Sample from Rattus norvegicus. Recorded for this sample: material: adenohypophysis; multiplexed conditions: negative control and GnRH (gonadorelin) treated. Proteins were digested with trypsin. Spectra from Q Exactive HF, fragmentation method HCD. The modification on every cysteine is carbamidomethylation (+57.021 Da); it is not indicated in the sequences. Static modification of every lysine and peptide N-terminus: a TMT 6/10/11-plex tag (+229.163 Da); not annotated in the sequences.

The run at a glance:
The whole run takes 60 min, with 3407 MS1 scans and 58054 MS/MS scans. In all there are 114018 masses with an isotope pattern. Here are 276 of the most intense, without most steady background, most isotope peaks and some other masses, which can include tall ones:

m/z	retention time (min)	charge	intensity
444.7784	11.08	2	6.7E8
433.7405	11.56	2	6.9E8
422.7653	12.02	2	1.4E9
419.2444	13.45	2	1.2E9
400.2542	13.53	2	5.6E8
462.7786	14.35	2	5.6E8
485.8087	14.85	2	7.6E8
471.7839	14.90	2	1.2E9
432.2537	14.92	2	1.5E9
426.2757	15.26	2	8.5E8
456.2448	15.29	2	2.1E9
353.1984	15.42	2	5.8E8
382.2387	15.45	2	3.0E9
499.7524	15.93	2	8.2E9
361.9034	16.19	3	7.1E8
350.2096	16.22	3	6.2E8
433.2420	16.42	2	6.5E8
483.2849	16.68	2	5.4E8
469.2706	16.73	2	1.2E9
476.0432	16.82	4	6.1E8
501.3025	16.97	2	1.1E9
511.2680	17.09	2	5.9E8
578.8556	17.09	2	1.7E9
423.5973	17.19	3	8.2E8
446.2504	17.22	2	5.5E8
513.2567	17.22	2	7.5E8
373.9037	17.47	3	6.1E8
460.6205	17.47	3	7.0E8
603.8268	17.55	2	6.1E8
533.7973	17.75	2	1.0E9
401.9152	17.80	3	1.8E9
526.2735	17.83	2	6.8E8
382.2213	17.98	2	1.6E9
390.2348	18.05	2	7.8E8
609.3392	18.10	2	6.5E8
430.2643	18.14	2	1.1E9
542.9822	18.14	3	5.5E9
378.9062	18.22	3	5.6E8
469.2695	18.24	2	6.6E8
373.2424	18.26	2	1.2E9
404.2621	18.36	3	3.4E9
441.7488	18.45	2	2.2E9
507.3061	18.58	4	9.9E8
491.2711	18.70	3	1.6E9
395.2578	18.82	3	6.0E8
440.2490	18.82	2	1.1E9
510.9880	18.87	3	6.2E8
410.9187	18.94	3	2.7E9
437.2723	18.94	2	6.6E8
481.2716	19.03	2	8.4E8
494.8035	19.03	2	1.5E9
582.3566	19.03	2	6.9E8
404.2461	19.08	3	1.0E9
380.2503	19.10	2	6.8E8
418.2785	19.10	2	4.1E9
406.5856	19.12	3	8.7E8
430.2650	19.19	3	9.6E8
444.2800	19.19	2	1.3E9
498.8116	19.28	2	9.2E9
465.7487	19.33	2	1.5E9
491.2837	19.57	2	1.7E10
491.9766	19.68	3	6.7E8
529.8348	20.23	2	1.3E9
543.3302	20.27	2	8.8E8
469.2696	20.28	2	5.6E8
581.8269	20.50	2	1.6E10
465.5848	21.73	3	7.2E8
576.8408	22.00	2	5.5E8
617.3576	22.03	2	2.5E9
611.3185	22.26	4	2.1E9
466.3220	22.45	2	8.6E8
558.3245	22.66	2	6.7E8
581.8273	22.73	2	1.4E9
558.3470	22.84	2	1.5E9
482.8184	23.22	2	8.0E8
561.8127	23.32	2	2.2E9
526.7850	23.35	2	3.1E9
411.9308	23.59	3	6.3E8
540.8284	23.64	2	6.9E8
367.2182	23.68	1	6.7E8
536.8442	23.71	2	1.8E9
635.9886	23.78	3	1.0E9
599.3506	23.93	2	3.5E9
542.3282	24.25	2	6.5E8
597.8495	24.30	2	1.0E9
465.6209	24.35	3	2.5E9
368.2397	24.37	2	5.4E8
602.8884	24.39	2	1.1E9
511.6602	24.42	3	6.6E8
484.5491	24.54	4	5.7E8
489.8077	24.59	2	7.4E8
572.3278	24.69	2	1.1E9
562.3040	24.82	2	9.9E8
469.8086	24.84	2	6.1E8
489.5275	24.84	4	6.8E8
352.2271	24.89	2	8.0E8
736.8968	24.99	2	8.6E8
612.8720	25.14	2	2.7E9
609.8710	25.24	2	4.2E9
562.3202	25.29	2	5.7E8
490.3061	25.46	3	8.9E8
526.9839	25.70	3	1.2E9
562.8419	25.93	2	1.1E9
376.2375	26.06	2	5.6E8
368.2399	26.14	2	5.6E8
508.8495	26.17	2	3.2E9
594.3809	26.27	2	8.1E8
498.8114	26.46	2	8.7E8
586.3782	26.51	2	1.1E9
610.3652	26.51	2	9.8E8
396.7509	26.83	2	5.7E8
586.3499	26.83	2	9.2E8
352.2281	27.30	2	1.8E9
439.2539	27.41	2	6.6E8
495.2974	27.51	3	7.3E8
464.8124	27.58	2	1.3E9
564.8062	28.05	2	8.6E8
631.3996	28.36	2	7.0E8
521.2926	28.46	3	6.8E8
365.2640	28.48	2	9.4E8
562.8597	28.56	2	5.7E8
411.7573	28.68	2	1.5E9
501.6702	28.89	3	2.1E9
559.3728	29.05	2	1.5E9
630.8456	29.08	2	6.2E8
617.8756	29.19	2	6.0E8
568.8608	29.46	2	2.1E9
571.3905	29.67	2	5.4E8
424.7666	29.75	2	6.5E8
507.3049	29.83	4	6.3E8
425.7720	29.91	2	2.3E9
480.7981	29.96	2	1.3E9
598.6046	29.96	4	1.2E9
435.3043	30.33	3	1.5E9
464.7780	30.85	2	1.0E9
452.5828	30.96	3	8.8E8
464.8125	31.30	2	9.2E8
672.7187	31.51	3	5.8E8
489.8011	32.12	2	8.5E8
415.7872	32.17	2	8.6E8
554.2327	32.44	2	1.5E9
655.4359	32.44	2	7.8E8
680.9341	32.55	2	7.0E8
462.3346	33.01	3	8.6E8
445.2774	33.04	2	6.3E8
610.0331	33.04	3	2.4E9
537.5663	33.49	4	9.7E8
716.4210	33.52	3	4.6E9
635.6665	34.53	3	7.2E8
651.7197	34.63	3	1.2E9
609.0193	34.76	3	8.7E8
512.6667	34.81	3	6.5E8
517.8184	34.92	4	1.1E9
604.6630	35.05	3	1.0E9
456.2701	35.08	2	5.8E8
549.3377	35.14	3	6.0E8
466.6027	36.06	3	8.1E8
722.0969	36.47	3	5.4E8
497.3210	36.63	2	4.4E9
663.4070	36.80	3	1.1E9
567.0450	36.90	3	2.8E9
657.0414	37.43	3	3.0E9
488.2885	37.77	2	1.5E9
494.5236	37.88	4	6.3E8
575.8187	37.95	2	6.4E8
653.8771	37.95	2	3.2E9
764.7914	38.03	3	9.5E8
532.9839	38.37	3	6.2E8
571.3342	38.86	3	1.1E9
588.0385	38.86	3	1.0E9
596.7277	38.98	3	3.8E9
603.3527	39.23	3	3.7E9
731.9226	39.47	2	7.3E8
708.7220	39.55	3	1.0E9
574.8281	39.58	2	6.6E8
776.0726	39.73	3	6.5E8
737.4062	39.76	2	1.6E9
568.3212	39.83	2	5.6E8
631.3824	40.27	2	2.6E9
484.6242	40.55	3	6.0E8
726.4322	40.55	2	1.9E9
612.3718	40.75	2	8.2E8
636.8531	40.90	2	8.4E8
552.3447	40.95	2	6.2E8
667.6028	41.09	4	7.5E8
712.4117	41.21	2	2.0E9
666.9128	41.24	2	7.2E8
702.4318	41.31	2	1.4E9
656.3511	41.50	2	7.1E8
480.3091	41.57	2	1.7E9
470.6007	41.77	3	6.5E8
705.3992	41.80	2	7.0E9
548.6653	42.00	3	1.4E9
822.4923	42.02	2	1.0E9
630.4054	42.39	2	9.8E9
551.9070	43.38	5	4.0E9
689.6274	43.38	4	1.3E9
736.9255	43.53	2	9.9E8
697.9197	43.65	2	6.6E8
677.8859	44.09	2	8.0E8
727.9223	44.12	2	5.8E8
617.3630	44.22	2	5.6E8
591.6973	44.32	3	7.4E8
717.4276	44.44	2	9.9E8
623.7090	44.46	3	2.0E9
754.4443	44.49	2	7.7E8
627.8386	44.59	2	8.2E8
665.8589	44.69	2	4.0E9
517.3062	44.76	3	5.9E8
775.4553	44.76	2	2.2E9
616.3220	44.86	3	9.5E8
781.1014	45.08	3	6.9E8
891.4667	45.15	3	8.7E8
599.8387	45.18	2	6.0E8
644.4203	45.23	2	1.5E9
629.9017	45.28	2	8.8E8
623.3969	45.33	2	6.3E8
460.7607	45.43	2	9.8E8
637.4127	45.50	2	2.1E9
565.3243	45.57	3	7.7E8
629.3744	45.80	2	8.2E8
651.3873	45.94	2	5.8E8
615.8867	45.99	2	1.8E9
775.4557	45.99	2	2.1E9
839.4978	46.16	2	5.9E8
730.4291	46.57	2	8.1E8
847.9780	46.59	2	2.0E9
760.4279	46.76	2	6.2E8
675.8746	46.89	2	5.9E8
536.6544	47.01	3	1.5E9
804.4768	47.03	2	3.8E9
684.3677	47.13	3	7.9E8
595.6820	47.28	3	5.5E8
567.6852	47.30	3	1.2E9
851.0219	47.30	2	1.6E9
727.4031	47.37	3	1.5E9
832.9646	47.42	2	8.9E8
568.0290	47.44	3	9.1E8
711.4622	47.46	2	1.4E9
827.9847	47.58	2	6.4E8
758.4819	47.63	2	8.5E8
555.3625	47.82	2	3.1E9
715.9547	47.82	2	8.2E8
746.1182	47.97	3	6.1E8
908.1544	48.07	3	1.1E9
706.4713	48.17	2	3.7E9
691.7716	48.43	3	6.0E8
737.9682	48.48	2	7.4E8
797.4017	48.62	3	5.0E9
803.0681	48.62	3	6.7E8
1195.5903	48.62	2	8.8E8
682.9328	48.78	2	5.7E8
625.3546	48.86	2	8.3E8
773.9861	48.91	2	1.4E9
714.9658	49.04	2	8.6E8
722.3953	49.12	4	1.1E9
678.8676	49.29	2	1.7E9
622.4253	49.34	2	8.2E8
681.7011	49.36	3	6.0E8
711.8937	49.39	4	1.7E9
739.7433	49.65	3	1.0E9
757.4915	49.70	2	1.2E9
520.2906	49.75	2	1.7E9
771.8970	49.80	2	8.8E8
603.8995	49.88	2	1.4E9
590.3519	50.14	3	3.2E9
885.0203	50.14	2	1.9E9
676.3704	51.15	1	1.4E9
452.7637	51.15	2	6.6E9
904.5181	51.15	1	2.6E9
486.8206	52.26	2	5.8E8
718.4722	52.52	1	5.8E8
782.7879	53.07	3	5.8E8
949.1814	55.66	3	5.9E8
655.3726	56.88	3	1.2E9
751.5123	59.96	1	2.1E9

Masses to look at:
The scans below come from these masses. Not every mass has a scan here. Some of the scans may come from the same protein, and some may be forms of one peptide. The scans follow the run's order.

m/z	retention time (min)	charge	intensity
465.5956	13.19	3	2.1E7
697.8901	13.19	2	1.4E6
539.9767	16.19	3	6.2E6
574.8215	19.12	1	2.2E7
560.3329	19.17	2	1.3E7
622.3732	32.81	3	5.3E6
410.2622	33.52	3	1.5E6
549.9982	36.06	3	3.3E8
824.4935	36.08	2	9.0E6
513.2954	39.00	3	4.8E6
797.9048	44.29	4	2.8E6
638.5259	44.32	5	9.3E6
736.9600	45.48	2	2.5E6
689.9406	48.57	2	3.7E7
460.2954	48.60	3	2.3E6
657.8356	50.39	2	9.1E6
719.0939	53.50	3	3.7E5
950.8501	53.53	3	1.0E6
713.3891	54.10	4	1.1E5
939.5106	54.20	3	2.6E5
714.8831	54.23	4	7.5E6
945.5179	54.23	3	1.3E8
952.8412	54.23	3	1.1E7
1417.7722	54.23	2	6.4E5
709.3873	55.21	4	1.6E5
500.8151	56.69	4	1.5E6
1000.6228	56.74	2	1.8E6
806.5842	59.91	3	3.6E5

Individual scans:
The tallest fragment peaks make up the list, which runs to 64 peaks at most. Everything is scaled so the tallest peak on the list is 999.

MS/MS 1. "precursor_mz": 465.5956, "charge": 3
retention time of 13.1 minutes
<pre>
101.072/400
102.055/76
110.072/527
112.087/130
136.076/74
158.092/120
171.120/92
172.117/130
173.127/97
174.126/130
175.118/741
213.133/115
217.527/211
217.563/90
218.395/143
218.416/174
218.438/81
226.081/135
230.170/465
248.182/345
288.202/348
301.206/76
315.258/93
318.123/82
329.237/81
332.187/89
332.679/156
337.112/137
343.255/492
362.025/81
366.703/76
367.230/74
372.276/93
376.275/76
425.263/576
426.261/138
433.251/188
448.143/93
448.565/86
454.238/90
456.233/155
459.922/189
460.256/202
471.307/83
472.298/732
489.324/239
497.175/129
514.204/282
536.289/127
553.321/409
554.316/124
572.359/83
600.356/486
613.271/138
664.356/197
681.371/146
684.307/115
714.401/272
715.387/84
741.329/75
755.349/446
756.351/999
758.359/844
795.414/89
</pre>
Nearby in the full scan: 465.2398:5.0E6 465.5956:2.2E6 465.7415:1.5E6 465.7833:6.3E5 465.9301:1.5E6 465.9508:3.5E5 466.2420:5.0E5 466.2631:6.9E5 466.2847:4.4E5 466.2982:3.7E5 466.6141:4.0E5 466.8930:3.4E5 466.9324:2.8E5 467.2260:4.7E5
Rank 1: LEQNQQHLR - 99%
Peak assignments: {"175.118": "y1+ +R", "288.202": "y2+ +L", "425.263": "y3+ +H", "213.133": "y3++", "553.321": "y4+ +Q", "681.371": "y5+ +Q", "795.414": "y6+ +N", "343.255": "b1+ +L", "472.298": "b2+ +E", "600.356": "b3+ +Q", "714.401": "b4+ +N", "158.092": "y1-NH3+", "536.289": "y4-NH3+", "664.356": "y5-NH3+", "332.679": "y5-NH3++", "315.258": "a1+", "572.359": "a3+", "459.922": "precursor-NH3+++", "101.072": "immonium Q", "102.055": "immonium E", "110.072": "immonium H", "112.087": "immonium R-NH3", "230.170": "cleaved tag", "460.256": "precursor-NH3+++ 13C"}

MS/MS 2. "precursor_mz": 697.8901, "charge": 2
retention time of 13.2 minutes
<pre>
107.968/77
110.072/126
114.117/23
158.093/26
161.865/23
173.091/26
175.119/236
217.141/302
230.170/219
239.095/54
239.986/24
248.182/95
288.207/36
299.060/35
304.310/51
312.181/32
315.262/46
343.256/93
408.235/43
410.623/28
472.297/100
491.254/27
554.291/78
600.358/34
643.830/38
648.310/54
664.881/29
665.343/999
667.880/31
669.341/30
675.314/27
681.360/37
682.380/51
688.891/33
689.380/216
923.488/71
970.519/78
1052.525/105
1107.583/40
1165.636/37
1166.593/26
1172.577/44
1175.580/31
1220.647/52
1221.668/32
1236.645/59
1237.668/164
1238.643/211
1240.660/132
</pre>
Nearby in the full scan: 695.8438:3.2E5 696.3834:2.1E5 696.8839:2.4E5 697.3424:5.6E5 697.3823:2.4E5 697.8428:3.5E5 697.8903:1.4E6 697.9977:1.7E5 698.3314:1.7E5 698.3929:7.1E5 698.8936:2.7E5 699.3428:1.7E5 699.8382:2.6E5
Same neutral mass as scan 1, in a different charge state and at about the same time. Recurring here: scan 1's b1+, b2+, b3+, y1+ and y2+.
Rank 1: LEQNQQHLR - 99%
Peak assignments: {"175.119": "y1+ +R", "288.207": "y2+ +L", "923.488": "y7+", "1052.525": "y8+ +E", "343.256": "b1+ +L", "472.297": "b2+ +E", "600.358": "b3+ +Q", "970.519": "b6+ +NQQ", "1107.583": "b7+ +H", "554.291": "b7++", "1220.647": "b8+ +L", "158.093": "y1-NH3+", "408.235": "y3-NH3+", "315.262": "a1+", "688.891": "precursor-H2O++", "689.380": "precursor-NH3++", "110.072": "immonium H", "230.170": "cleaved tag"}

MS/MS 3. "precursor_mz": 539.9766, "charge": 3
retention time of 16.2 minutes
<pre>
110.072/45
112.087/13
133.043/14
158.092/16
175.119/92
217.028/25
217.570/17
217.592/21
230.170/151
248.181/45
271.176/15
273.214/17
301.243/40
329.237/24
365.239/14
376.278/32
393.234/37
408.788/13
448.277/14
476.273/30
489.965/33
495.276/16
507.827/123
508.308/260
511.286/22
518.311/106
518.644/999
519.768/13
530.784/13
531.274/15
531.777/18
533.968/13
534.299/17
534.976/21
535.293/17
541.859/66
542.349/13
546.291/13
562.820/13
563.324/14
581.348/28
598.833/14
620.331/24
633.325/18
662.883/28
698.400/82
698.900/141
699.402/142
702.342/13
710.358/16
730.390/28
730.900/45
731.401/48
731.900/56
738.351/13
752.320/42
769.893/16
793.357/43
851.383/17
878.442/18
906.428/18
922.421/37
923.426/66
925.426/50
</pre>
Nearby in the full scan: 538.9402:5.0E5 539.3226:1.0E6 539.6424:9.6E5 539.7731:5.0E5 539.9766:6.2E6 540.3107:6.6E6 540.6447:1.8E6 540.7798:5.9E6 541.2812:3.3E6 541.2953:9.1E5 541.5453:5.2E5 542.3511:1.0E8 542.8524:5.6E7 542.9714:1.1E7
Rank 1: YSEEM[Oxidation]KK - 90%
Peak assignments: {"376.278": "y1+ +K", "393.234": "b1+ +Y", "738.351": "b4+ +SEE", "365.239": "a1+", "710.358": "a4+", "518.644": "precursor-CH4SO+++", "533.968": "precursor-H2O+++", "534.299": "precursor-NH3+++", "230.170": "cleaved tag"}

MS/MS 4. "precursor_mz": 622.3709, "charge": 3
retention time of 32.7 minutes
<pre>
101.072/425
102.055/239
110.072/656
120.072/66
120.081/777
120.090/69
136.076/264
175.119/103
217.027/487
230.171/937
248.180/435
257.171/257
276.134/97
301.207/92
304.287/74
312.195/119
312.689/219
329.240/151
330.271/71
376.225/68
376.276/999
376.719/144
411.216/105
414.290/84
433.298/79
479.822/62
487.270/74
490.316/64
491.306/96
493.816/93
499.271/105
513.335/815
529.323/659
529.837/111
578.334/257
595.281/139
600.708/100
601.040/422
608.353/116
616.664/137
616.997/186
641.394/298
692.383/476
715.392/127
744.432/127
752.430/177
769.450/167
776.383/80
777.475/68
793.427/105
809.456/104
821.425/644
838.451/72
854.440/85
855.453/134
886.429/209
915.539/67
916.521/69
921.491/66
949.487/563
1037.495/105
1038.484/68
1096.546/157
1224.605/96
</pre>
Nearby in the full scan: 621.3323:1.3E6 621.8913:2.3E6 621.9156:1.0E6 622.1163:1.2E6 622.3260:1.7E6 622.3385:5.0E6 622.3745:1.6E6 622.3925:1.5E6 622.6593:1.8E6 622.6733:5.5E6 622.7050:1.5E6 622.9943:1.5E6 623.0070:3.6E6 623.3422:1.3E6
Rank 1: unknown
Part of the spectrum fits: ALDYEQFQQHK [z=3] - y1+ 376.276, b2+ 414.290, y2+ 513.335, y3+ 641.394, b4+ 692.383, y4+ 769.450, b5+ 821.425, y5+ 916.521, b6+ 949.487, b7+ 1096.546, b8+ 1224.605

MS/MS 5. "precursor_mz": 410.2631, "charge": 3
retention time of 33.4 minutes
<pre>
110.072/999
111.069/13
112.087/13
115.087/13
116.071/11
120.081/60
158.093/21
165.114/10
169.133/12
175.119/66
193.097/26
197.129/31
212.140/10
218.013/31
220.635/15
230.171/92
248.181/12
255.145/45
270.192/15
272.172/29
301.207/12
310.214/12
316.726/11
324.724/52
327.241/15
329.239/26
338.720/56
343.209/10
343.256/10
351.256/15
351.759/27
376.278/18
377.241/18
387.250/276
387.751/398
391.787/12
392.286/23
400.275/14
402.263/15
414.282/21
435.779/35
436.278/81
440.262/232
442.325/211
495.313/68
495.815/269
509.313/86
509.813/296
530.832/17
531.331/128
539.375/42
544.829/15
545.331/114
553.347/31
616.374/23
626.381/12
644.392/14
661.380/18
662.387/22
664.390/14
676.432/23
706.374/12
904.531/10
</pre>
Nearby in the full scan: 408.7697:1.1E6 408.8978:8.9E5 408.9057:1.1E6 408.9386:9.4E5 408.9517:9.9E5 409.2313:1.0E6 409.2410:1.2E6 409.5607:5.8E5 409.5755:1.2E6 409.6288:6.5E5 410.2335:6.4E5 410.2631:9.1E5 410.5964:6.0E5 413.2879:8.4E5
Rank 1: VIPHLPAPR - 99%
Peak assignments: {"175.119": "y1+ +R", "272.172": "y2+ +P", "343.209": "y3+ +A", "440.262": "y4+ +P", "220.635": "y4++", "553.347": "y5+ +L", "329.239": "b1+ +V", "442.325": "b2+ +I", "539.375": "b3+ +P", "676.432": "b4+ +H", "338.720": "b4++", "158.093": "y1-NH3+", "255.145": "y2-NH3+", "110.072": "immonium H", "112.087": "immonium R-NH3", "230.171": "cleaved tag"}

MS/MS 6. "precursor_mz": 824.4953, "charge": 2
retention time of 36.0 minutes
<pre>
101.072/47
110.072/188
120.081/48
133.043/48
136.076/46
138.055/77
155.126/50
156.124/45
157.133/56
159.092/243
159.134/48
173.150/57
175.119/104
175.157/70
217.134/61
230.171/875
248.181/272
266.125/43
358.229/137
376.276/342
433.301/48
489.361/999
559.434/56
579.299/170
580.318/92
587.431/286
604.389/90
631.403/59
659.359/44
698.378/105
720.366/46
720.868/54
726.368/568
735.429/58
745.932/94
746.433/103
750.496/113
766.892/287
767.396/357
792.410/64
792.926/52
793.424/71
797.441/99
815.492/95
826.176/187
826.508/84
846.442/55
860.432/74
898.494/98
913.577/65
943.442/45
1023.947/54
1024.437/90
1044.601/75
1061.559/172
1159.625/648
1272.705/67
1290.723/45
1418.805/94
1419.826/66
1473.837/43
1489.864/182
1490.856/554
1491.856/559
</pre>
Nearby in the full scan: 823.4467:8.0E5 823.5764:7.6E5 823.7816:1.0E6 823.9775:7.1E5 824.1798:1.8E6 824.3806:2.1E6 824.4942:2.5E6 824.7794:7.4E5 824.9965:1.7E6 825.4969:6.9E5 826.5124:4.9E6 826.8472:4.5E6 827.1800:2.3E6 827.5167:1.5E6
Rank 1: KYYMDLK - 99%
Peak assignments: {"376.276": "y1+ +K", "489.361": "y2+ +L", "604.389": "y3+ +D", "735.429": "y4+ +M", "898.494": "y5+ +Y", "1061.559": "y6+ +Y", "587.431": "b1+ +K", "750.496": "b2+ +Y", "1044.601": "b4+ +YM", "1159.625": "b5+ +D", "580.318": "b5++", "1272.705": "b6+ +L", "559.434": "a1+", "815.492": "precursor-H2O++", "136.076": "immonium Y", "230.171": "cleaved tag"}

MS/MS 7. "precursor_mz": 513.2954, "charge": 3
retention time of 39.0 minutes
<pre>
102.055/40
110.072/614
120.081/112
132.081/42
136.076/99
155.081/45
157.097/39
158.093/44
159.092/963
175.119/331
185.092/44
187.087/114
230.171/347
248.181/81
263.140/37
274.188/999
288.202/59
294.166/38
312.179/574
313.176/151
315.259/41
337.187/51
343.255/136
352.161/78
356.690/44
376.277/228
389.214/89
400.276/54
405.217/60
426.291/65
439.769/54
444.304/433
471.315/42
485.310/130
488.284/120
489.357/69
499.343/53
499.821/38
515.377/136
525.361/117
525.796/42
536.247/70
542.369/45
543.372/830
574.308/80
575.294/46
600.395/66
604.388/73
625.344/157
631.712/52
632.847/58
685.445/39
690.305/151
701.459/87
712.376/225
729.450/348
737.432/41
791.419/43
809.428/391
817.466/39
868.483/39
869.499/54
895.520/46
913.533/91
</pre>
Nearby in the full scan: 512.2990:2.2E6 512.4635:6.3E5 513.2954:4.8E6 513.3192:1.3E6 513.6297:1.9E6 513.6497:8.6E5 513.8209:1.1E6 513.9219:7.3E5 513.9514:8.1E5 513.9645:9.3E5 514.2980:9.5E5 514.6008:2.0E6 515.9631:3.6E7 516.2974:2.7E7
Rank 1: ITVWPSHVDVR - 99%
Peak assignments: {"175.119": "y1+ +R", "274.188": "y2+ +V", "389.214": "y3+ +D", "488.284": "y4+ +V", "625.344": "y5+ +H", "313.176": "y5++", "712.376": "y6+ +S", "356.690": "y6++", "809.428": "y7+ +P", "405.217": "y7++", "343.255": "b1+ +I", "444.304": "b2+ +T", "543.372": "b3+ +V", "729.450": "b4+ +W", "913.533": "b6+ +PS", "525.796": "b7++ +H", "632.847": "b9++ +VD", "158.093": "y1-NH3+", "791.419": "y7-H2O+", "426.291": "b2-H2O+", "525.361": "b3-H2O+", "895.520": "b6-H2O+", "315.259": "a1+", "515.377": "a3+", "701.459": "a4+", "157.097": "internal-PS-CO", "185.092": "internal-PS", "352.161": "internal-HVD", "536.247": "internal-PSHVD", "110.072": "immonium H", "159.092": "immonium W", "230.171": "cleaved tag"}

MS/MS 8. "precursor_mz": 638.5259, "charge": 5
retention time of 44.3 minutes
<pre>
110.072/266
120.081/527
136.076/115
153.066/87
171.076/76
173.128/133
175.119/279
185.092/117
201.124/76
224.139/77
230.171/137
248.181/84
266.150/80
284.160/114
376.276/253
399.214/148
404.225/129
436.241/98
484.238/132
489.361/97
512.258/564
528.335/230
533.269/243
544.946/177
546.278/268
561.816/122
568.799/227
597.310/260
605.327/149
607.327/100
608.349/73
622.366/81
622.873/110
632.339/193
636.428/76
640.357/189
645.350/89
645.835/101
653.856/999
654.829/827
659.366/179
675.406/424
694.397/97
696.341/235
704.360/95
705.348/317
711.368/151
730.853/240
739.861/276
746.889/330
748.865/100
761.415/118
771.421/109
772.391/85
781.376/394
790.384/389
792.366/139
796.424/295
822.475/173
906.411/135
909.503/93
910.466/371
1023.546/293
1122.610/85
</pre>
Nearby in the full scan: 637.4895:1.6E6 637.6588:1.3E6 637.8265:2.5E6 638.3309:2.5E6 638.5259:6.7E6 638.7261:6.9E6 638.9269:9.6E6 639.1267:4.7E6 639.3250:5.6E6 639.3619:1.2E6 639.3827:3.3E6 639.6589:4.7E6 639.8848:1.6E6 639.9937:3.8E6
Rank 1: IAQNDHDLGDTSTVADPSVINHLFSHR - 98%
Peak assignments: {"175.119": "y1+ +R", "399.214": "y3+ +SH", "546.278": "y4+ +F", "659.366": "y5+ +L", "796.424": "y6+ +H", "266.150": "y6+++", "910.466": "y7+ +N", "1023.546": "y8+ +I", "1122.610": "y9+ +V", "561.816": "y9++", "605.327": "y10++ +S", "653.856": "y11++ +P", "436.241": "y11+++", "711.368": "y12++ +D", "746.889": "y13++ +A", "771.421": "b5+", "512.258": "b7++ +HD", "568.799": "b8++ +L", "597.310": "b9++ +G", "654.829": "b10++ +D", "705.348": "b11++ +T", "748.865": "b12++ +S", "645.350": "y11-NH3++", "696.341": "b11-H2O++", "739.861": "b12-H2O++", "790.384": "b13-H2O++", "173.128": "internal-TV-CO", "185.092": "internal-PS", "201.124": "internal-TV", "284.160": "internal-PSV", "110.072": "immonium H", "120.081": "immonium F", "230.171": "cleaved tag"}
Probable co-eluting peptide: NIAFFSTNCVEGTAR [z=3] - y4+ 404.225, b3+ 528.335, y5+ 533.269, y6+ 632.339, b4+ 675.406, y7+ 792.366, b5+ 822.475, y8+ 906.411, b6+ 909.503

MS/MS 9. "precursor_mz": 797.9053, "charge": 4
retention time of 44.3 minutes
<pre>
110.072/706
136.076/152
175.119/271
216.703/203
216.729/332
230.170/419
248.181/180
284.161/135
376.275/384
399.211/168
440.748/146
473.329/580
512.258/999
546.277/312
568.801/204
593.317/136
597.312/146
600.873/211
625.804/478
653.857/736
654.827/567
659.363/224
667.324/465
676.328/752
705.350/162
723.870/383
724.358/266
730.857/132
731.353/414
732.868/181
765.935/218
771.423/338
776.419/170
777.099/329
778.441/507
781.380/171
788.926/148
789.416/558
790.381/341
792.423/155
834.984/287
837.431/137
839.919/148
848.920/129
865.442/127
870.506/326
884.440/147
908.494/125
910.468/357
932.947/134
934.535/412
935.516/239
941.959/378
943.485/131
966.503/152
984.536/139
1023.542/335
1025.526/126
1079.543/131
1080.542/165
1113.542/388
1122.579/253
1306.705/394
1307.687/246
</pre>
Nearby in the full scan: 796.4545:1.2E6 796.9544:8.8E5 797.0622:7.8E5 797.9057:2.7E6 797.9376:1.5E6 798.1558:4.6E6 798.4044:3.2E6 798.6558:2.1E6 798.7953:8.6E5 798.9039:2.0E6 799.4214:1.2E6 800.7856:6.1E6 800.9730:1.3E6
Same neutral mass as scan 8, in a different charge state and at about the same time. Shared peaks include scan 8's b11++, y1+, y3+, y4+, y5+, y7+, y8+ and y11++.
Rank 1: IAQNDHDLGDTSTVADPSVINHLFSHR - 99%
Peak assignments: {"175.119": "y1+ +R", "399.211": "y3+ +SH", "546.277": "y4+ +F", "659.363": "y5+ +L", "910.468": "y7+ +NH", "1023.542": "y8+ +I", "1306.705": "y11+ +PSV", "653.857": "y11++", "771.423": "b5+", "908.494": "b6+ +H", "512.258": "b7++ +D", "568.801": "b8++ +L", "597.312": "b9++ +G", "654.827": "b10++ +D", "705.350": "b11++ +T", "848.920": "b14++ +STV", "884.440": "b15++ +A", "941.959": "b16++ +D", "790.381": "b13-H2O++", "839.919": "b14-H2O++", "932.947": "b16-H2O++", "284.161": "internal-PSV", "110.072": "immonium H", "230.170": "cleaved tag"}

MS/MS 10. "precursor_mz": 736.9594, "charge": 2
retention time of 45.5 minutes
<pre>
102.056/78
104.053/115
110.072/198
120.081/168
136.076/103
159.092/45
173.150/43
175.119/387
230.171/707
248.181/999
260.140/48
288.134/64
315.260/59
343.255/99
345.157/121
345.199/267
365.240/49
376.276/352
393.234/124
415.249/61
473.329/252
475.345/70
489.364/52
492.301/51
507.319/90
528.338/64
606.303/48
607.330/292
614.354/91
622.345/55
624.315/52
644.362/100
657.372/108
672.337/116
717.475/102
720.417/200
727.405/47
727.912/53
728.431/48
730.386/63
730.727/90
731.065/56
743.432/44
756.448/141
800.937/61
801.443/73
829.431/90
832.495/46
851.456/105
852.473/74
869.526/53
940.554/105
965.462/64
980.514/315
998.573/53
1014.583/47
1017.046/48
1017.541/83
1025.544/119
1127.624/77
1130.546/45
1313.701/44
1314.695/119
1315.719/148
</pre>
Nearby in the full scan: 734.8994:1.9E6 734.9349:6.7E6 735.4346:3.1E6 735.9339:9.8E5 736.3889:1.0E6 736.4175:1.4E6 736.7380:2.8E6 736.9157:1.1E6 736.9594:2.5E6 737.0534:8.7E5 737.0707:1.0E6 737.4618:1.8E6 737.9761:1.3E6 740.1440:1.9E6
Rank 1: GQILN[Deamidated]LEVK - 90%
Peak assignments: {"376.276": "y1+ +K", "475.345": "y2+ +V", "717.475": "y4+ +LE", "832.495": "y5+ +N[Deamidated]", "415.249": "b2+ +GQ", "528.338": "b3+ +I", "756.448": "b5+ +LN[Deamidated]", "869.526": "b6+ +L", "998.573": "b7+ +E", "728.431": "precursor-NH3++", "102.056": "immonium E", "230.171": "cleaved tag"}

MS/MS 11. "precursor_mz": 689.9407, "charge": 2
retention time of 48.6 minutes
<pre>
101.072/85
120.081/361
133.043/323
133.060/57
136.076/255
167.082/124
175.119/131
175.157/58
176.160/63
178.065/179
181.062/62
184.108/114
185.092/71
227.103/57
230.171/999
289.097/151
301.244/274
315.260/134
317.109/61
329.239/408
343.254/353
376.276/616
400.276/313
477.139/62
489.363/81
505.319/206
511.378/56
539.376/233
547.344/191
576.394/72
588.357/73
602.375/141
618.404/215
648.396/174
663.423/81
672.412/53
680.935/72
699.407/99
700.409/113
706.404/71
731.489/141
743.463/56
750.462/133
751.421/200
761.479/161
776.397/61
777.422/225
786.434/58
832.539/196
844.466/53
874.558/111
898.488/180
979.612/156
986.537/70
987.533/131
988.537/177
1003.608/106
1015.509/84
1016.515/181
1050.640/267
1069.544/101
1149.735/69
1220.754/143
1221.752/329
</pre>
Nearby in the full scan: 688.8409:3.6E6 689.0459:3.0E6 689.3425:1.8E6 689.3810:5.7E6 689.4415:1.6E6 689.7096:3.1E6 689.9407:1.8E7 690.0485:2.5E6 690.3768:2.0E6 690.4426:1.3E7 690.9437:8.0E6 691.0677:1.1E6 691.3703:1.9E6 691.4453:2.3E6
Rank 1: VAFTLLEK - 99%
Peak assignments: {"376.276": "y1+ +K", "505.319": "y2+ +E", "618.404": "y3+ +L", "731.489": "y4+ +L", "832.539": "y5+ +T", "979.612": "y6+ +F", "1050.640": "y7+ +A", "329.239": "b1+ +V", "400.276": "b2+ +A", "547.344": "b3+ +F", "648.396": "b4+ +T", "761.479": "b5+ +L", "874.558": "b6+ +L", "1003.608": "b7+ +E", "743.463": "b5-H2O+", "301.244": "a1+", "680.935": "precursor-H2O++", "120.081": "immonium F", "230.171": "cleaved tag"}
Probable co-eluting peptide: AISSYFVSTMSSSIK [z=3] - y2+ 489.363, y3+ 576.394, b4+ 588.357, y4+ 663.423, y5+ 750.462, b5+ 751.421, b6+ 898.488

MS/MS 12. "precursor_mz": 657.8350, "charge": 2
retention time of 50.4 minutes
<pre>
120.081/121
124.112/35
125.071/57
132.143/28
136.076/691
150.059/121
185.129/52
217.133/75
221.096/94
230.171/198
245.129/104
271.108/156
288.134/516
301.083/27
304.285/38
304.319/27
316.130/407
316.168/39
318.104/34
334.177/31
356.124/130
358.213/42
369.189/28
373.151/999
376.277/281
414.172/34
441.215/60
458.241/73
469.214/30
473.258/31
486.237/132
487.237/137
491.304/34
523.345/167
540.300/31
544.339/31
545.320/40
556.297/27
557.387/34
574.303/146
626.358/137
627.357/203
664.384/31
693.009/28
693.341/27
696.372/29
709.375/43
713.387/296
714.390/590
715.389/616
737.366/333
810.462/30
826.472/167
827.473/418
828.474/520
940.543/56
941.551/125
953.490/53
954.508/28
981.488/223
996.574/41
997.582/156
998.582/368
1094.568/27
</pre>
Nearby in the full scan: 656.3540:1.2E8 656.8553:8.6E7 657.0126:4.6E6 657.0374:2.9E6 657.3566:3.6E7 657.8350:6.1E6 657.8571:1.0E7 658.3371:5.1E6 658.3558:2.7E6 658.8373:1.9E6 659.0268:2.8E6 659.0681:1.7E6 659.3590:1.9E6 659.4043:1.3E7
Rank 1: ENTYPFLAM - 70% / anything else - 30%
Peak assignments: {"150.059": "y1+ +M", "221.096": "y2+ +A", "334.177": "y3+ +L", "473.258": "b2+ +EN", "574.303": "b3+ +T", "737.366": "b4+ +Y", "981.488": "b6+ +PF", "1094.568": "b7+ +L", "316.168": "y3-H2O+", "556.297": "b3-H2O+", "709.375": "a4+", "953.490": "a6+", "120.081": "immonium F", "136.076": "immonium Y", "230.171": "cleaved tag"}

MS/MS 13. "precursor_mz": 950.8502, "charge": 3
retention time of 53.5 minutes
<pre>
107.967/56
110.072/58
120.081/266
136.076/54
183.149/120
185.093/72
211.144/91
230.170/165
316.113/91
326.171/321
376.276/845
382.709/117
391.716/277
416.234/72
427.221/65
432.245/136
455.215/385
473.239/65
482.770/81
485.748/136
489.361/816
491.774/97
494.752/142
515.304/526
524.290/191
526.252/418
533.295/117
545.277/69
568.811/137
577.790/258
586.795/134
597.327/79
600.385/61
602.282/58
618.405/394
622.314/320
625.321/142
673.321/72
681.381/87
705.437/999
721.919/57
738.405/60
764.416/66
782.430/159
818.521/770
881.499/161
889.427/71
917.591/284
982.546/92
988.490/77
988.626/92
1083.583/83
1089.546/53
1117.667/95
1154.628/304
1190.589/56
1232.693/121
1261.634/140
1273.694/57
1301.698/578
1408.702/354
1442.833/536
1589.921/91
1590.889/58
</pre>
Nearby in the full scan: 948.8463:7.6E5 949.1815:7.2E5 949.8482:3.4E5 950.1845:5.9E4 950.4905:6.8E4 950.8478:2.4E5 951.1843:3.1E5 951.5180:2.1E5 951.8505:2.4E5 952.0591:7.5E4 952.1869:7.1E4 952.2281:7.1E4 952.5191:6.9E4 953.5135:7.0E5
Rank 1: GEVP[Oxidation]CTVTTAFPLDEAVLSELK - 75% / anything else - 25%
Peak assignments: {"376.276": "y1+ +K", "489.361": "y2+ +L", "618.405": "y3+ +E", "705.437": "y4+ +S", "818.521": "y5+ +L", "917.591": "y6+ +V", "988.626": "y7+ +A", "1117.667": "y8+ +E", "1232.693": "y9+ +D", "1442.833": "y11+ +PL", "721.919": "y11++", "881.499": "y14++ +TAF", "416.234": "b2+ +GE", "515.304": "b3+ +V", "889.427": "b6+ +P[Oxidation]CT", "988.490": "b7+ +V", "1089.546": "b8+ +T", "1190.589": "b9+ +T", "1261.634": "b10+ +A", "1408.702": "b11+ +F", "183.149": "internal-PL-CO", "211.144": "internal-PL", "316.113": "internal-DEA", "326.171": "internal-PLD", "455.215": "internal-PLDE", "473.239": "internal-FPLD", "526.252": "internal-PLDEA", "625.321": "internal-PLDEAV", "120.081": "immonium F", "230.170": "cleaved tag"}

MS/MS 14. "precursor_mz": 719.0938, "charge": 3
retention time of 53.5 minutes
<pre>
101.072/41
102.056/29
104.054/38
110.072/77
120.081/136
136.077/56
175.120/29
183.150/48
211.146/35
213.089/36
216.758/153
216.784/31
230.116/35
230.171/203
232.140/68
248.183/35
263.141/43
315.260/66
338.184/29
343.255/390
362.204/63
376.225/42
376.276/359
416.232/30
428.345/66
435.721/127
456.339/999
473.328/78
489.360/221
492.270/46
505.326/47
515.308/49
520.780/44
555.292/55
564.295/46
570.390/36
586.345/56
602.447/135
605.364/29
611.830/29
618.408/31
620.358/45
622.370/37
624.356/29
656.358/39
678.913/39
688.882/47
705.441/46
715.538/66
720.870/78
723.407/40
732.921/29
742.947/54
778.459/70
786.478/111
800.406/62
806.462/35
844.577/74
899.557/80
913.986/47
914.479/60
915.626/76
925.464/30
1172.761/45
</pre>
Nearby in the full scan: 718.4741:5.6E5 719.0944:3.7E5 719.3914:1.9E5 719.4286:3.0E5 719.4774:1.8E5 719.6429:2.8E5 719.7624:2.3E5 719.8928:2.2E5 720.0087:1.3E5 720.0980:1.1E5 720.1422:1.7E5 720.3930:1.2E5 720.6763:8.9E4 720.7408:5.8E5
Rank 1: DGALHM[Oxidation]IGSLAEILLK - 98%
Peak assignments: {"376.276": "y1+ +K", "489.360": "y2+ +L", "602.447": "y3+ +L", "715.538": "y4+ +I", "844.577": "y5+ +E", "915.626": "y6+ +A", "1172.761": "y9+ +GSL", "586.345": "b4+", "723.407": "b5+ +H", "362.204": "b5++", "435.721": "b6++ +M[Oxidation]", "492.270": "b7++ +I", "520.780": "b8++ +G", "564.295": "b9++ +S", "656.358": "b11++ +LA", "720.870": "b12++ +E", "555.292": "b9-H2O++", "611.830": "b10-H2O++", "102.056": "immonium E", "104.054": "immonium M", "110.072": "immonium H", "230.171": "cleaved tag"}

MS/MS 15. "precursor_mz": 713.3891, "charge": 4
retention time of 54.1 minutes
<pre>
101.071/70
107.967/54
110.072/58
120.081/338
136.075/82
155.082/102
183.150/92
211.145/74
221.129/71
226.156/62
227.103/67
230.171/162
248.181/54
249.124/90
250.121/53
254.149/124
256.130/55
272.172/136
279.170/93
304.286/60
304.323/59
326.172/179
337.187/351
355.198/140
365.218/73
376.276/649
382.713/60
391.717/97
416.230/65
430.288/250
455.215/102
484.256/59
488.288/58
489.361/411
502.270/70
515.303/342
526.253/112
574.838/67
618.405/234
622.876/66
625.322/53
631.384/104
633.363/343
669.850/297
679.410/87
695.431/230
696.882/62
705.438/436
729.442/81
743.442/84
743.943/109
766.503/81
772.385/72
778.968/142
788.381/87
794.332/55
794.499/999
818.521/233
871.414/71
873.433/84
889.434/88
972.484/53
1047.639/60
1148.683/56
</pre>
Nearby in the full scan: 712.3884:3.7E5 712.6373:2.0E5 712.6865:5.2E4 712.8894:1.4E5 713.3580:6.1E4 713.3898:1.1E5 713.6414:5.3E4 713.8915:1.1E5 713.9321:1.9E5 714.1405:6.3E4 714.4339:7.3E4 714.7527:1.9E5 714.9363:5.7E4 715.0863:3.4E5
Rank 1: GEVP[Oxidation]CTVTTAFPLDEAVLSELK - 35% / anything else - 65%
Peak assignments: {"376.276": "y1+ +K", "489.361": "y2+ +L", "618.405": "y3+ +E", "705.438": "y4+ +S", "818.521": "y5+ +L", "416.230": "b2+ +GE", "515.303": "b3+ +V", "788.381": "b5+ +P[Oxidation]C", "889.434": "b6+ +T", "871.414": "b6-H2O+", "326.172": "internal-PLD", "455.215": "internal-PLDE", "526.253": "internal-PLDEA", "625.322": "internal-PLDEAV", "120.081": "immonium F", "230.171": "cleaved tag"}

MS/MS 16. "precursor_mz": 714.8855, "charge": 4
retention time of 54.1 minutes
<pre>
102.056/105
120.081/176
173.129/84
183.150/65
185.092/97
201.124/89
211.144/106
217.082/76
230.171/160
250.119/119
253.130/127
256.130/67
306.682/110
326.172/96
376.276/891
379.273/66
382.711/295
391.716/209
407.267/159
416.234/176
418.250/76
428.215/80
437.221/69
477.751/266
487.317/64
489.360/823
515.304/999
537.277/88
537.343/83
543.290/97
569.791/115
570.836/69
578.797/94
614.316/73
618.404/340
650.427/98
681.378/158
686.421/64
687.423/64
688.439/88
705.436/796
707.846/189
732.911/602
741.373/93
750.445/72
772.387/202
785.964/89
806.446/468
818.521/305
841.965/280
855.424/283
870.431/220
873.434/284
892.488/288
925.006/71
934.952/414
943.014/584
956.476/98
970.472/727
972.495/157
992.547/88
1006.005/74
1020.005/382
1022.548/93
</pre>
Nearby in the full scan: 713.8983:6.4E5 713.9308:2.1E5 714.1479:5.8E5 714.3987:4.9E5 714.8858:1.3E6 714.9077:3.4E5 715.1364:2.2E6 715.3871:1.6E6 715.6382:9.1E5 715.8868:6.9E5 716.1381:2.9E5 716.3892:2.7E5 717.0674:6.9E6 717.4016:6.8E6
Rank 1: GEVPCTVTTAFPLDEAVLSELK, carrying a sodium ion in place of a proton (+21.982 Da) at an undetermined site - 90%
Peak assignments: {"376.276": "y1+ +K", "489.360": "y2+ +L", "618.404": "y3+ +E", "705.436": "y4+ +S", "818.521": "y5+ +L", "732.911": "y11++", "806.446": "y12++ +F", "841.965": "y13++ +A", "892.488": "y14++ +T", "943.014": "y15++ +T", "992.547": "y16++ +V", "416.234": "b2+ +GE", "515.304": "b3+ +V", "772.387": "b5+ +PC", "873.434": "b6+ +T", "972.495": "b7+ +V", "687.423": "y4-H2O+", "855.424": "b6-H2O+", "173.129": "internal-TV-CO", "183.150": "internal-PL-CO", "201.124": "internal-TV", "211.144": "internal-PL", "217.082": "internal-SE", "326.172": "internal-EVP", "102.056": "immonium E", "120.081": "immonium F", "230.171": "cleaved tag"}

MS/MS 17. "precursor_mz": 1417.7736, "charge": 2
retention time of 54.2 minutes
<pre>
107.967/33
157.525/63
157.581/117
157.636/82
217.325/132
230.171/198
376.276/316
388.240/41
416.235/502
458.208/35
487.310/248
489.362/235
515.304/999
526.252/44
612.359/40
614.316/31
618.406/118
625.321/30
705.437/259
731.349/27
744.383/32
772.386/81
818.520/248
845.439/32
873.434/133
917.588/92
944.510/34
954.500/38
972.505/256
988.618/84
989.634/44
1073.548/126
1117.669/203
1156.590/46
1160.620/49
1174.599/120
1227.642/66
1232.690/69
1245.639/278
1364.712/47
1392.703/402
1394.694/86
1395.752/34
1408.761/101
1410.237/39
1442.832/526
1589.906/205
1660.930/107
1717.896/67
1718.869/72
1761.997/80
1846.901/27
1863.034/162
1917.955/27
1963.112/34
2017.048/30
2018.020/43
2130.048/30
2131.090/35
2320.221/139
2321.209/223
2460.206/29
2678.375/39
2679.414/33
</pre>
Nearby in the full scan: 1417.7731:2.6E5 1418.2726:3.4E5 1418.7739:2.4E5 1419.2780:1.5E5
Relative to scan 16, this peptide measures about 21.98 Da lighter. Recurring here: that scan's b5+, b6+, b7+, y1+, y2+, y3+, y4+ and y5+.
Rank 1: GEVPCTVTTAFPLDEAVLSELK - 99%
Peak assignments: {"376.276": "y1+ +K", "489.362": "y2+ +L", "618.406": "y3+ +E", "705.437": "y4+ +S", "818.520": "y5+ +L", "917.588": "y6+ +V", "988.618": "y7+ +A", "1117.669": "y8+ +E", "1232.690": "y9+ +D", "1442.832": "y11+ +PL", "1589.906": "y12+ +F", "1660.930": "y13+ +A", "1761.997": "y14+ +T", "1863.034": "y15+ +T", "2320.221": "y19+", "1160.620": "y19++", "416.235": "b2+ +GE", "515.304": "b3+ +V", "612.359": "b4+ +P", "772.386": "b5+ +C", "873.434": "b6+ +T", "972.505": "b7+ +V", "1073.548": "b8+ +T", "1174.599": "b9+ +T", "1245.639": "b10+ +A", "1392.703": "b11+ +F", "1846.901": "b15+", "1917.955": "b16+ +A", "954.500": "b7-H2O+", "1156.590": "b9-H2O+", "1227.642": "b10-H2O+", "388.240": "a2+", "487.310": "a3+", "845.439": "a6+", "944.510": "a7+", "1364.712": "a11+", "1408.761": "precursor-H2O++", "458.208": "internal-VPCT", "526.252": "internal-PLDEA", "625.321": "internal-PLDEAV", "230.171": "cleaved tag", "2321.209": "y19+ 13C"}

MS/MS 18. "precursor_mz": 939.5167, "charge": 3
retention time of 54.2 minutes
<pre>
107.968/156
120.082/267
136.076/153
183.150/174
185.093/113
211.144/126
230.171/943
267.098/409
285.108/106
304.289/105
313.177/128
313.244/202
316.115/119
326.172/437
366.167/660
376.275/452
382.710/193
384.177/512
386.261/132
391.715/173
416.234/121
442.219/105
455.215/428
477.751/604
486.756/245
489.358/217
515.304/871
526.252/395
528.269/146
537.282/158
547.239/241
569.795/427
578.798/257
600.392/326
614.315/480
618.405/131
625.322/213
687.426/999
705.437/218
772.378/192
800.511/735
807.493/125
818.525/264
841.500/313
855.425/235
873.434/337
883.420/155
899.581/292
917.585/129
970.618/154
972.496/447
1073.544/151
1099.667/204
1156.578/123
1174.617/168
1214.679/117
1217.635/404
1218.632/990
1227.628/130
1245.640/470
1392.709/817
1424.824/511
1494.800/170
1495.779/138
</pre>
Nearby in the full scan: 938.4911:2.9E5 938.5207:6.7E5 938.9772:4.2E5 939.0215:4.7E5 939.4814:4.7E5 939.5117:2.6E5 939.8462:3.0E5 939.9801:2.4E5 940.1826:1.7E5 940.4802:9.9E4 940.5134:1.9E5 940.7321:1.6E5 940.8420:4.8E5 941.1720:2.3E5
Rank 1: none found

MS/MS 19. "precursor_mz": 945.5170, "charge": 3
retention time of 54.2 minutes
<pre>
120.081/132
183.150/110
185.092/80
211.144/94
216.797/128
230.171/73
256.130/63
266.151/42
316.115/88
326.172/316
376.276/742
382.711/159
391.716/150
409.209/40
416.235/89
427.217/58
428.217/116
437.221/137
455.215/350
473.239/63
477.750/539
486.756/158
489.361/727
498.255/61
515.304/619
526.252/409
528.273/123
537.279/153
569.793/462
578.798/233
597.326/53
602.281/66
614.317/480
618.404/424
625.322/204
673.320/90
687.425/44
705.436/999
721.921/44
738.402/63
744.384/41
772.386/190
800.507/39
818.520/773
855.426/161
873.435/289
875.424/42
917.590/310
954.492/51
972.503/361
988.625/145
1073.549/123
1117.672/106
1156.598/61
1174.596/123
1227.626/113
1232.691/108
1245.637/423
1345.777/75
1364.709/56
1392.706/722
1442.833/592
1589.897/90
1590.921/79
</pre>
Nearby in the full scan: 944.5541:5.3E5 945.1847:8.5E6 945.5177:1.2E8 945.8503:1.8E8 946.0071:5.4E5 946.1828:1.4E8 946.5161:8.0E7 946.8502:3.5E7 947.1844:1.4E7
The same neutral mass as scan 17, in a different charge state and at about the same time. Shared peaks include scan 17's y4+, y5+, y6+, y7+, y8+, y9+, y11+ and y12+.
Rank 1: GEVPCTVTTAFPLDEAVLSELK - 99%
Peak assignments: {"376.276": "y1+ +K", "489.361": "y2+ +L", "618.404": "y3+ +E", "705.436": "y4+ +S", "818.520": "y5+ +L", "917.590": "y6+ +V", "988.625": "y7+ +A", "1117.672": "y8+ +E", "1232.691": "y9+ +D", "1345.777": "y10+ +L", "1442.833": "y11+ +P", "721.921": "y11++", "1589.897": "y12+ +F", "416.235": "b2+ +GE", "515.304": "b3+ +V", "772.386": "b5+ +PC", "873.435": "b6+ +T", "972.503": "b7+ +V", "1073.549": "b8+ +T", "1174.596": "b9+ +T", "1245.637": "b10+ +A", "1392.706": "b11+ +F", "687.425": "y4-H2O+", "800.507": "y5-H2O+", "855.426": "b6-H2O+", "954.492": "b7-H2O+", "1156.598": "b9-H2O+", "1227.626": "b10-H2O+", "1364.709": "a11+", "183.150": "internal-PL-CO", "211.144": "internal-PL", "316.115": "internal-DEA", "326.172": "internal-EVP", "455.215": "internal-PLDE", "473.239": "internal-FPLD", "526.252": "internal-PLDEA", "625.322": "internal-PLDEAV", "120.081": "immonium F", "230.171": "cleaved tag"}

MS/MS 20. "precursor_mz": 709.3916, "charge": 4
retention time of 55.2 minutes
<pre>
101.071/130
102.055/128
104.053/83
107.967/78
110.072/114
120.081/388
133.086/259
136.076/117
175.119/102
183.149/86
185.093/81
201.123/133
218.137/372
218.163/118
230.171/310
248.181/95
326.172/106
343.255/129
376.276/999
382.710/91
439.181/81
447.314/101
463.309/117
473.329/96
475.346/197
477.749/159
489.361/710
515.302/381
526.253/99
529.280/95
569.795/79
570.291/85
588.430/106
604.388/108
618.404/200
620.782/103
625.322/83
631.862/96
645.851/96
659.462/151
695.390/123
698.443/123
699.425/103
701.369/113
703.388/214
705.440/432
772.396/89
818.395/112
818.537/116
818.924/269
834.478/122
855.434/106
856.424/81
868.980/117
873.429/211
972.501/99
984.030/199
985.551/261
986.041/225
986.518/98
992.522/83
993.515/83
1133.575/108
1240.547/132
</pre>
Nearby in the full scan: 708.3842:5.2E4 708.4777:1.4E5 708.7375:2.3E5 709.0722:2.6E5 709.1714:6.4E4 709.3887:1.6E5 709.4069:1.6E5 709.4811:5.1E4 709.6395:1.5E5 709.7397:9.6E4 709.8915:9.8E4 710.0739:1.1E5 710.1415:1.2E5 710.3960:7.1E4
The same neutral mass as scan 17, at another charge. The peaks in common include that scan's b3+, b5+, b6+, b7+, y1+, y2+, y3+ and y4+.
Rank 1: GEVPCTVTTAFPLDEAVLSELK - 90%
Peak assignments: {"376.276": "y1+ +K", "489.361": "y2+ +L", "618.404": "y3+ +E", "705.440": "y4+ +S", "515.302": "b3+ +GEV", "772.396": "b5+ +PC", "873.429": "b6+ +T", "972.501": "b7+ +V", "855.434": "b6-H2O+", "326.172": "internal-EVP", "526.253": "internal-PLDEA", "625.322": "internal-PLDEAV", "102.055": "immonium E", "120.081": "immonium F", "230.171": "cleaved tag"}

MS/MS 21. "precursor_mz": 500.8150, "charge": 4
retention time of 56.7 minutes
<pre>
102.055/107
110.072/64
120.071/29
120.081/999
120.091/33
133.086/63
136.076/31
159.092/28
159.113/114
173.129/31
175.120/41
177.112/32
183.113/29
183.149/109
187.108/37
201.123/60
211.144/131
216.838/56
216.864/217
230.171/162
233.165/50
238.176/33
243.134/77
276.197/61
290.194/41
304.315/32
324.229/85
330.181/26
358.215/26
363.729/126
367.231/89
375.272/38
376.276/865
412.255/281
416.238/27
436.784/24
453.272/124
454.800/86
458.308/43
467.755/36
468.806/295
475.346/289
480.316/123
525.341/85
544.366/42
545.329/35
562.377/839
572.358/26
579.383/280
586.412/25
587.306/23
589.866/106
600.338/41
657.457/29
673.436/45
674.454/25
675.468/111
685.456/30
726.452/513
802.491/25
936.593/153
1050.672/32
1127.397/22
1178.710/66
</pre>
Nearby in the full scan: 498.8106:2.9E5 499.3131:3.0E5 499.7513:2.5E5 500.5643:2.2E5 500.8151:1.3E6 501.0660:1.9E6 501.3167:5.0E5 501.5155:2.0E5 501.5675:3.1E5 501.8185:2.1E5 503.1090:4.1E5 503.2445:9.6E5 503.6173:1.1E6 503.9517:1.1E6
Rank 1: HLVFPLLEFLSVK - 99%
Peak assignments: {"376.276": "y1+ +K", "475.346": "y2+ +V", "238.176": "y2++", "562.377": "y3+ +S", "675.468": "y4+ +L", "367.231": "b1+ +H", "480.316": "b2+ +L", "579.383": "b3+ +V", "290.194": "b3++", "726.452": "b4+ +F", "363.729": "b4++", "412.255": "b5++ +P", "936.593": "b6+ +L", "468.806": "b6++", "525.341": "b7++ +L", "1178.710": "b8+ +E", "589.866": "b8++", "544.366": "y3-H2O+", "657.457": "y4-H2O+", "159.113": "internal-SV-CO", "173.129": "internal-LS-CO", "183.113": "internal-LS-H2O", "183.149": "internal-PL-CO", "187.108": "internal-SV", "201.123": "internal-LS", "211.144": "internal-PL", "243.134": "internal-LE", "324.229": "internal-PLL", "358.215": "internal-FPL", "453.272": "internal-PLLE", "600.338": "internal-PLLEF", "102.055": "immonium E", "110.072": "immonium H", "120.081": "immonium F", "230.171": "cleaved tag"}

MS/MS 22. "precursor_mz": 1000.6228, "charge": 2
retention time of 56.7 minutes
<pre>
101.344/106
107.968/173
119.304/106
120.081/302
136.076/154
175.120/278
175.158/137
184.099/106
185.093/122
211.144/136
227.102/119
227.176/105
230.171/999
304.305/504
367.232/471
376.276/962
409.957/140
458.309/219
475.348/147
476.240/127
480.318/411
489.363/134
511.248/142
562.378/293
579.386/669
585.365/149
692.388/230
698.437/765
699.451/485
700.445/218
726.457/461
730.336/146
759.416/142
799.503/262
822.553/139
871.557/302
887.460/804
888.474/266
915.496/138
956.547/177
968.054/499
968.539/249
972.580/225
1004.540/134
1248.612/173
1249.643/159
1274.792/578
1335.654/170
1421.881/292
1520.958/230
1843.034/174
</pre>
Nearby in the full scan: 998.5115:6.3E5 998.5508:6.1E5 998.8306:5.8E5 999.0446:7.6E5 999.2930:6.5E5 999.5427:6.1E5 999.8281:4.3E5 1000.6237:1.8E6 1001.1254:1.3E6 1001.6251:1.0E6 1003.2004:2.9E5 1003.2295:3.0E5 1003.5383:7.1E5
Same neutral mass as scan 21, in a different charge state and at about the same time. Recurring here: scan 21's b1+, b2+, b3+, b4+, y1+, y2+ and y3+.
Rank 1: HLVFPLLEFLSVK - 99%
Peak assignments: {"376.276": "y1+ +K", "475.348": "y2+ +V", "562.378": "y3+ +S", "1274.792": "y9+", "1421.881": "y10+ +F", "1520.958": "y11+ +V", "367.232": "b1+ +H", "480.318": "b2+ +L", "579.386": "b3+ +V", "726.457": "b4+ +F", "120.081": "immonium F", "230.171": "cleaved tag"}

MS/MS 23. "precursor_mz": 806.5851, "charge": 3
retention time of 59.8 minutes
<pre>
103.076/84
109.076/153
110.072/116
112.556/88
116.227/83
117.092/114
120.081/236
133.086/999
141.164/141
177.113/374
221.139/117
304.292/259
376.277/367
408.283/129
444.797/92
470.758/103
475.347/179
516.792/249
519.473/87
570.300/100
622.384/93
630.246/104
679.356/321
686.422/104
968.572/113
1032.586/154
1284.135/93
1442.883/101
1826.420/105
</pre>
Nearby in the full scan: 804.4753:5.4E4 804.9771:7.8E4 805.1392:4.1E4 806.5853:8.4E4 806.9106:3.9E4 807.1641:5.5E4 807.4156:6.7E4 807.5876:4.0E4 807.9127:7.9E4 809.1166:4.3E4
Rank 1: none found

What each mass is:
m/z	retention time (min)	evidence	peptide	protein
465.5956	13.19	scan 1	LEQNQQHLR	Brcc3
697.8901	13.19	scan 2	LEQNQQHLR	Brcc3
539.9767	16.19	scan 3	YSEEM[Oxidation]KK	RCG49429 (A6J305)
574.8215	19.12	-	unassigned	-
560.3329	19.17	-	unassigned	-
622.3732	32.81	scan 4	unassigned	-
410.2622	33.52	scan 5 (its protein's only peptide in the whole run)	VIPHLPAPR	Ncf1 (rests on one peptide)
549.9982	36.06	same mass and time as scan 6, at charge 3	KYYMDLK	RCG49429 (A6J305)
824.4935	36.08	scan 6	KYYMDLK	RCG49429 (A6J305)
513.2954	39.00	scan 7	ITVWPSHVDVR	Brcc3
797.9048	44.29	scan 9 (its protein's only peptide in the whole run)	IAQNDHDLGDTSTVADPSVINHLFSHR	Acss2 (rests on one peptide)
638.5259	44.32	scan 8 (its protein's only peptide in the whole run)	IAQNDHDLGDTSTVADPSVINHLFSHR	Acss2 (rests on one peptide)
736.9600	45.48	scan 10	GQILN[Deamidated]LEVK	Atp5po
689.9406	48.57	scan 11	VAFTLLEK	Ykt6
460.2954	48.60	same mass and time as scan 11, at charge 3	VAFTLLEK	Ykt6
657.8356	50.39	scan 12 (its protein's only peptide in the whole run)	ENTYPFLAM (uncertain)	FAS-associated factor 2 (A6KAX8), if the peptide is right (rests on one peptide)
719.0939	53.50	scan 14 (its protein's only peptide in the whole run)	DGALHM[Oxidation]IGSLAEILLK	Ipo7 (rests on one peptide)
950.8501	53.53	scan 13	GEVP[Oxidation]CTVTTAFPLDEAVLSELK (uncertain)	Atp5po, if the peptide is right
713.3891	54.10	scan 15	GEVP[Oxidation]CTVTTAFPLDEAVLSELK (only a guess)	Atp5po, if the peptide is right
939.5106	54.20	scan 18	unassigned	-
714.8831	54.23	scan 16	GEVPCTVTTAFPLDEAVLSELK, carrying a sodium ion in place of a proton (+21.982 Da) at an undetermined site	Atp5po
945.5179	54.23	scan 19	GEVPCTVTTAFPLDEAVLSELK	Atp5po
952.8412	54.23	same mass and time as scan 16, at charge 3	GEVPCTVTTAFPLDEAVLSELK and a sodium ion in place of a proton (+21.982 Da), position not fixed by the fragments	Atp5po
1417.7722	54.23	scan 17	GEVPCTVTTAFPLDEAVLSELK	Atp5po
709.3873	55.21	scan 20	GEVPCTVTTAFPLDEAVLSELK	Atp5po
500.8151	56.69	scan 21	HLVFPLLEFLSVK	Eif3e
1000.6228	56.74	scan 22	HLVFPLLEFLSVK	Eif3e
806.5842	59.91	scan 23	unassigned	-

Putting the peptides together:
- Scans 1, 2 and 7: 2 peptides of Lys-63-specific deubiquitinase BRCC36 (Brcc3, B2RYM5). These scans cover residues 127-137 and 266-274 of its 291 residues.
- Scans 3 and 6: 2 peptides of RCG49429 (rCG_49429, A6J305). These scans cover residues 51-57 and 171-177 of its 219 residues.
- Scans 10, 16, 17, 19 and 20: 2 peptides of ATP synthase peripheral stalk subunit OSCP, mitochondrial (Atp5po, Q06647). These scans cover residues 137-158 and 168-176 of its 213 residues. Scans 13 and 15 may belong here too.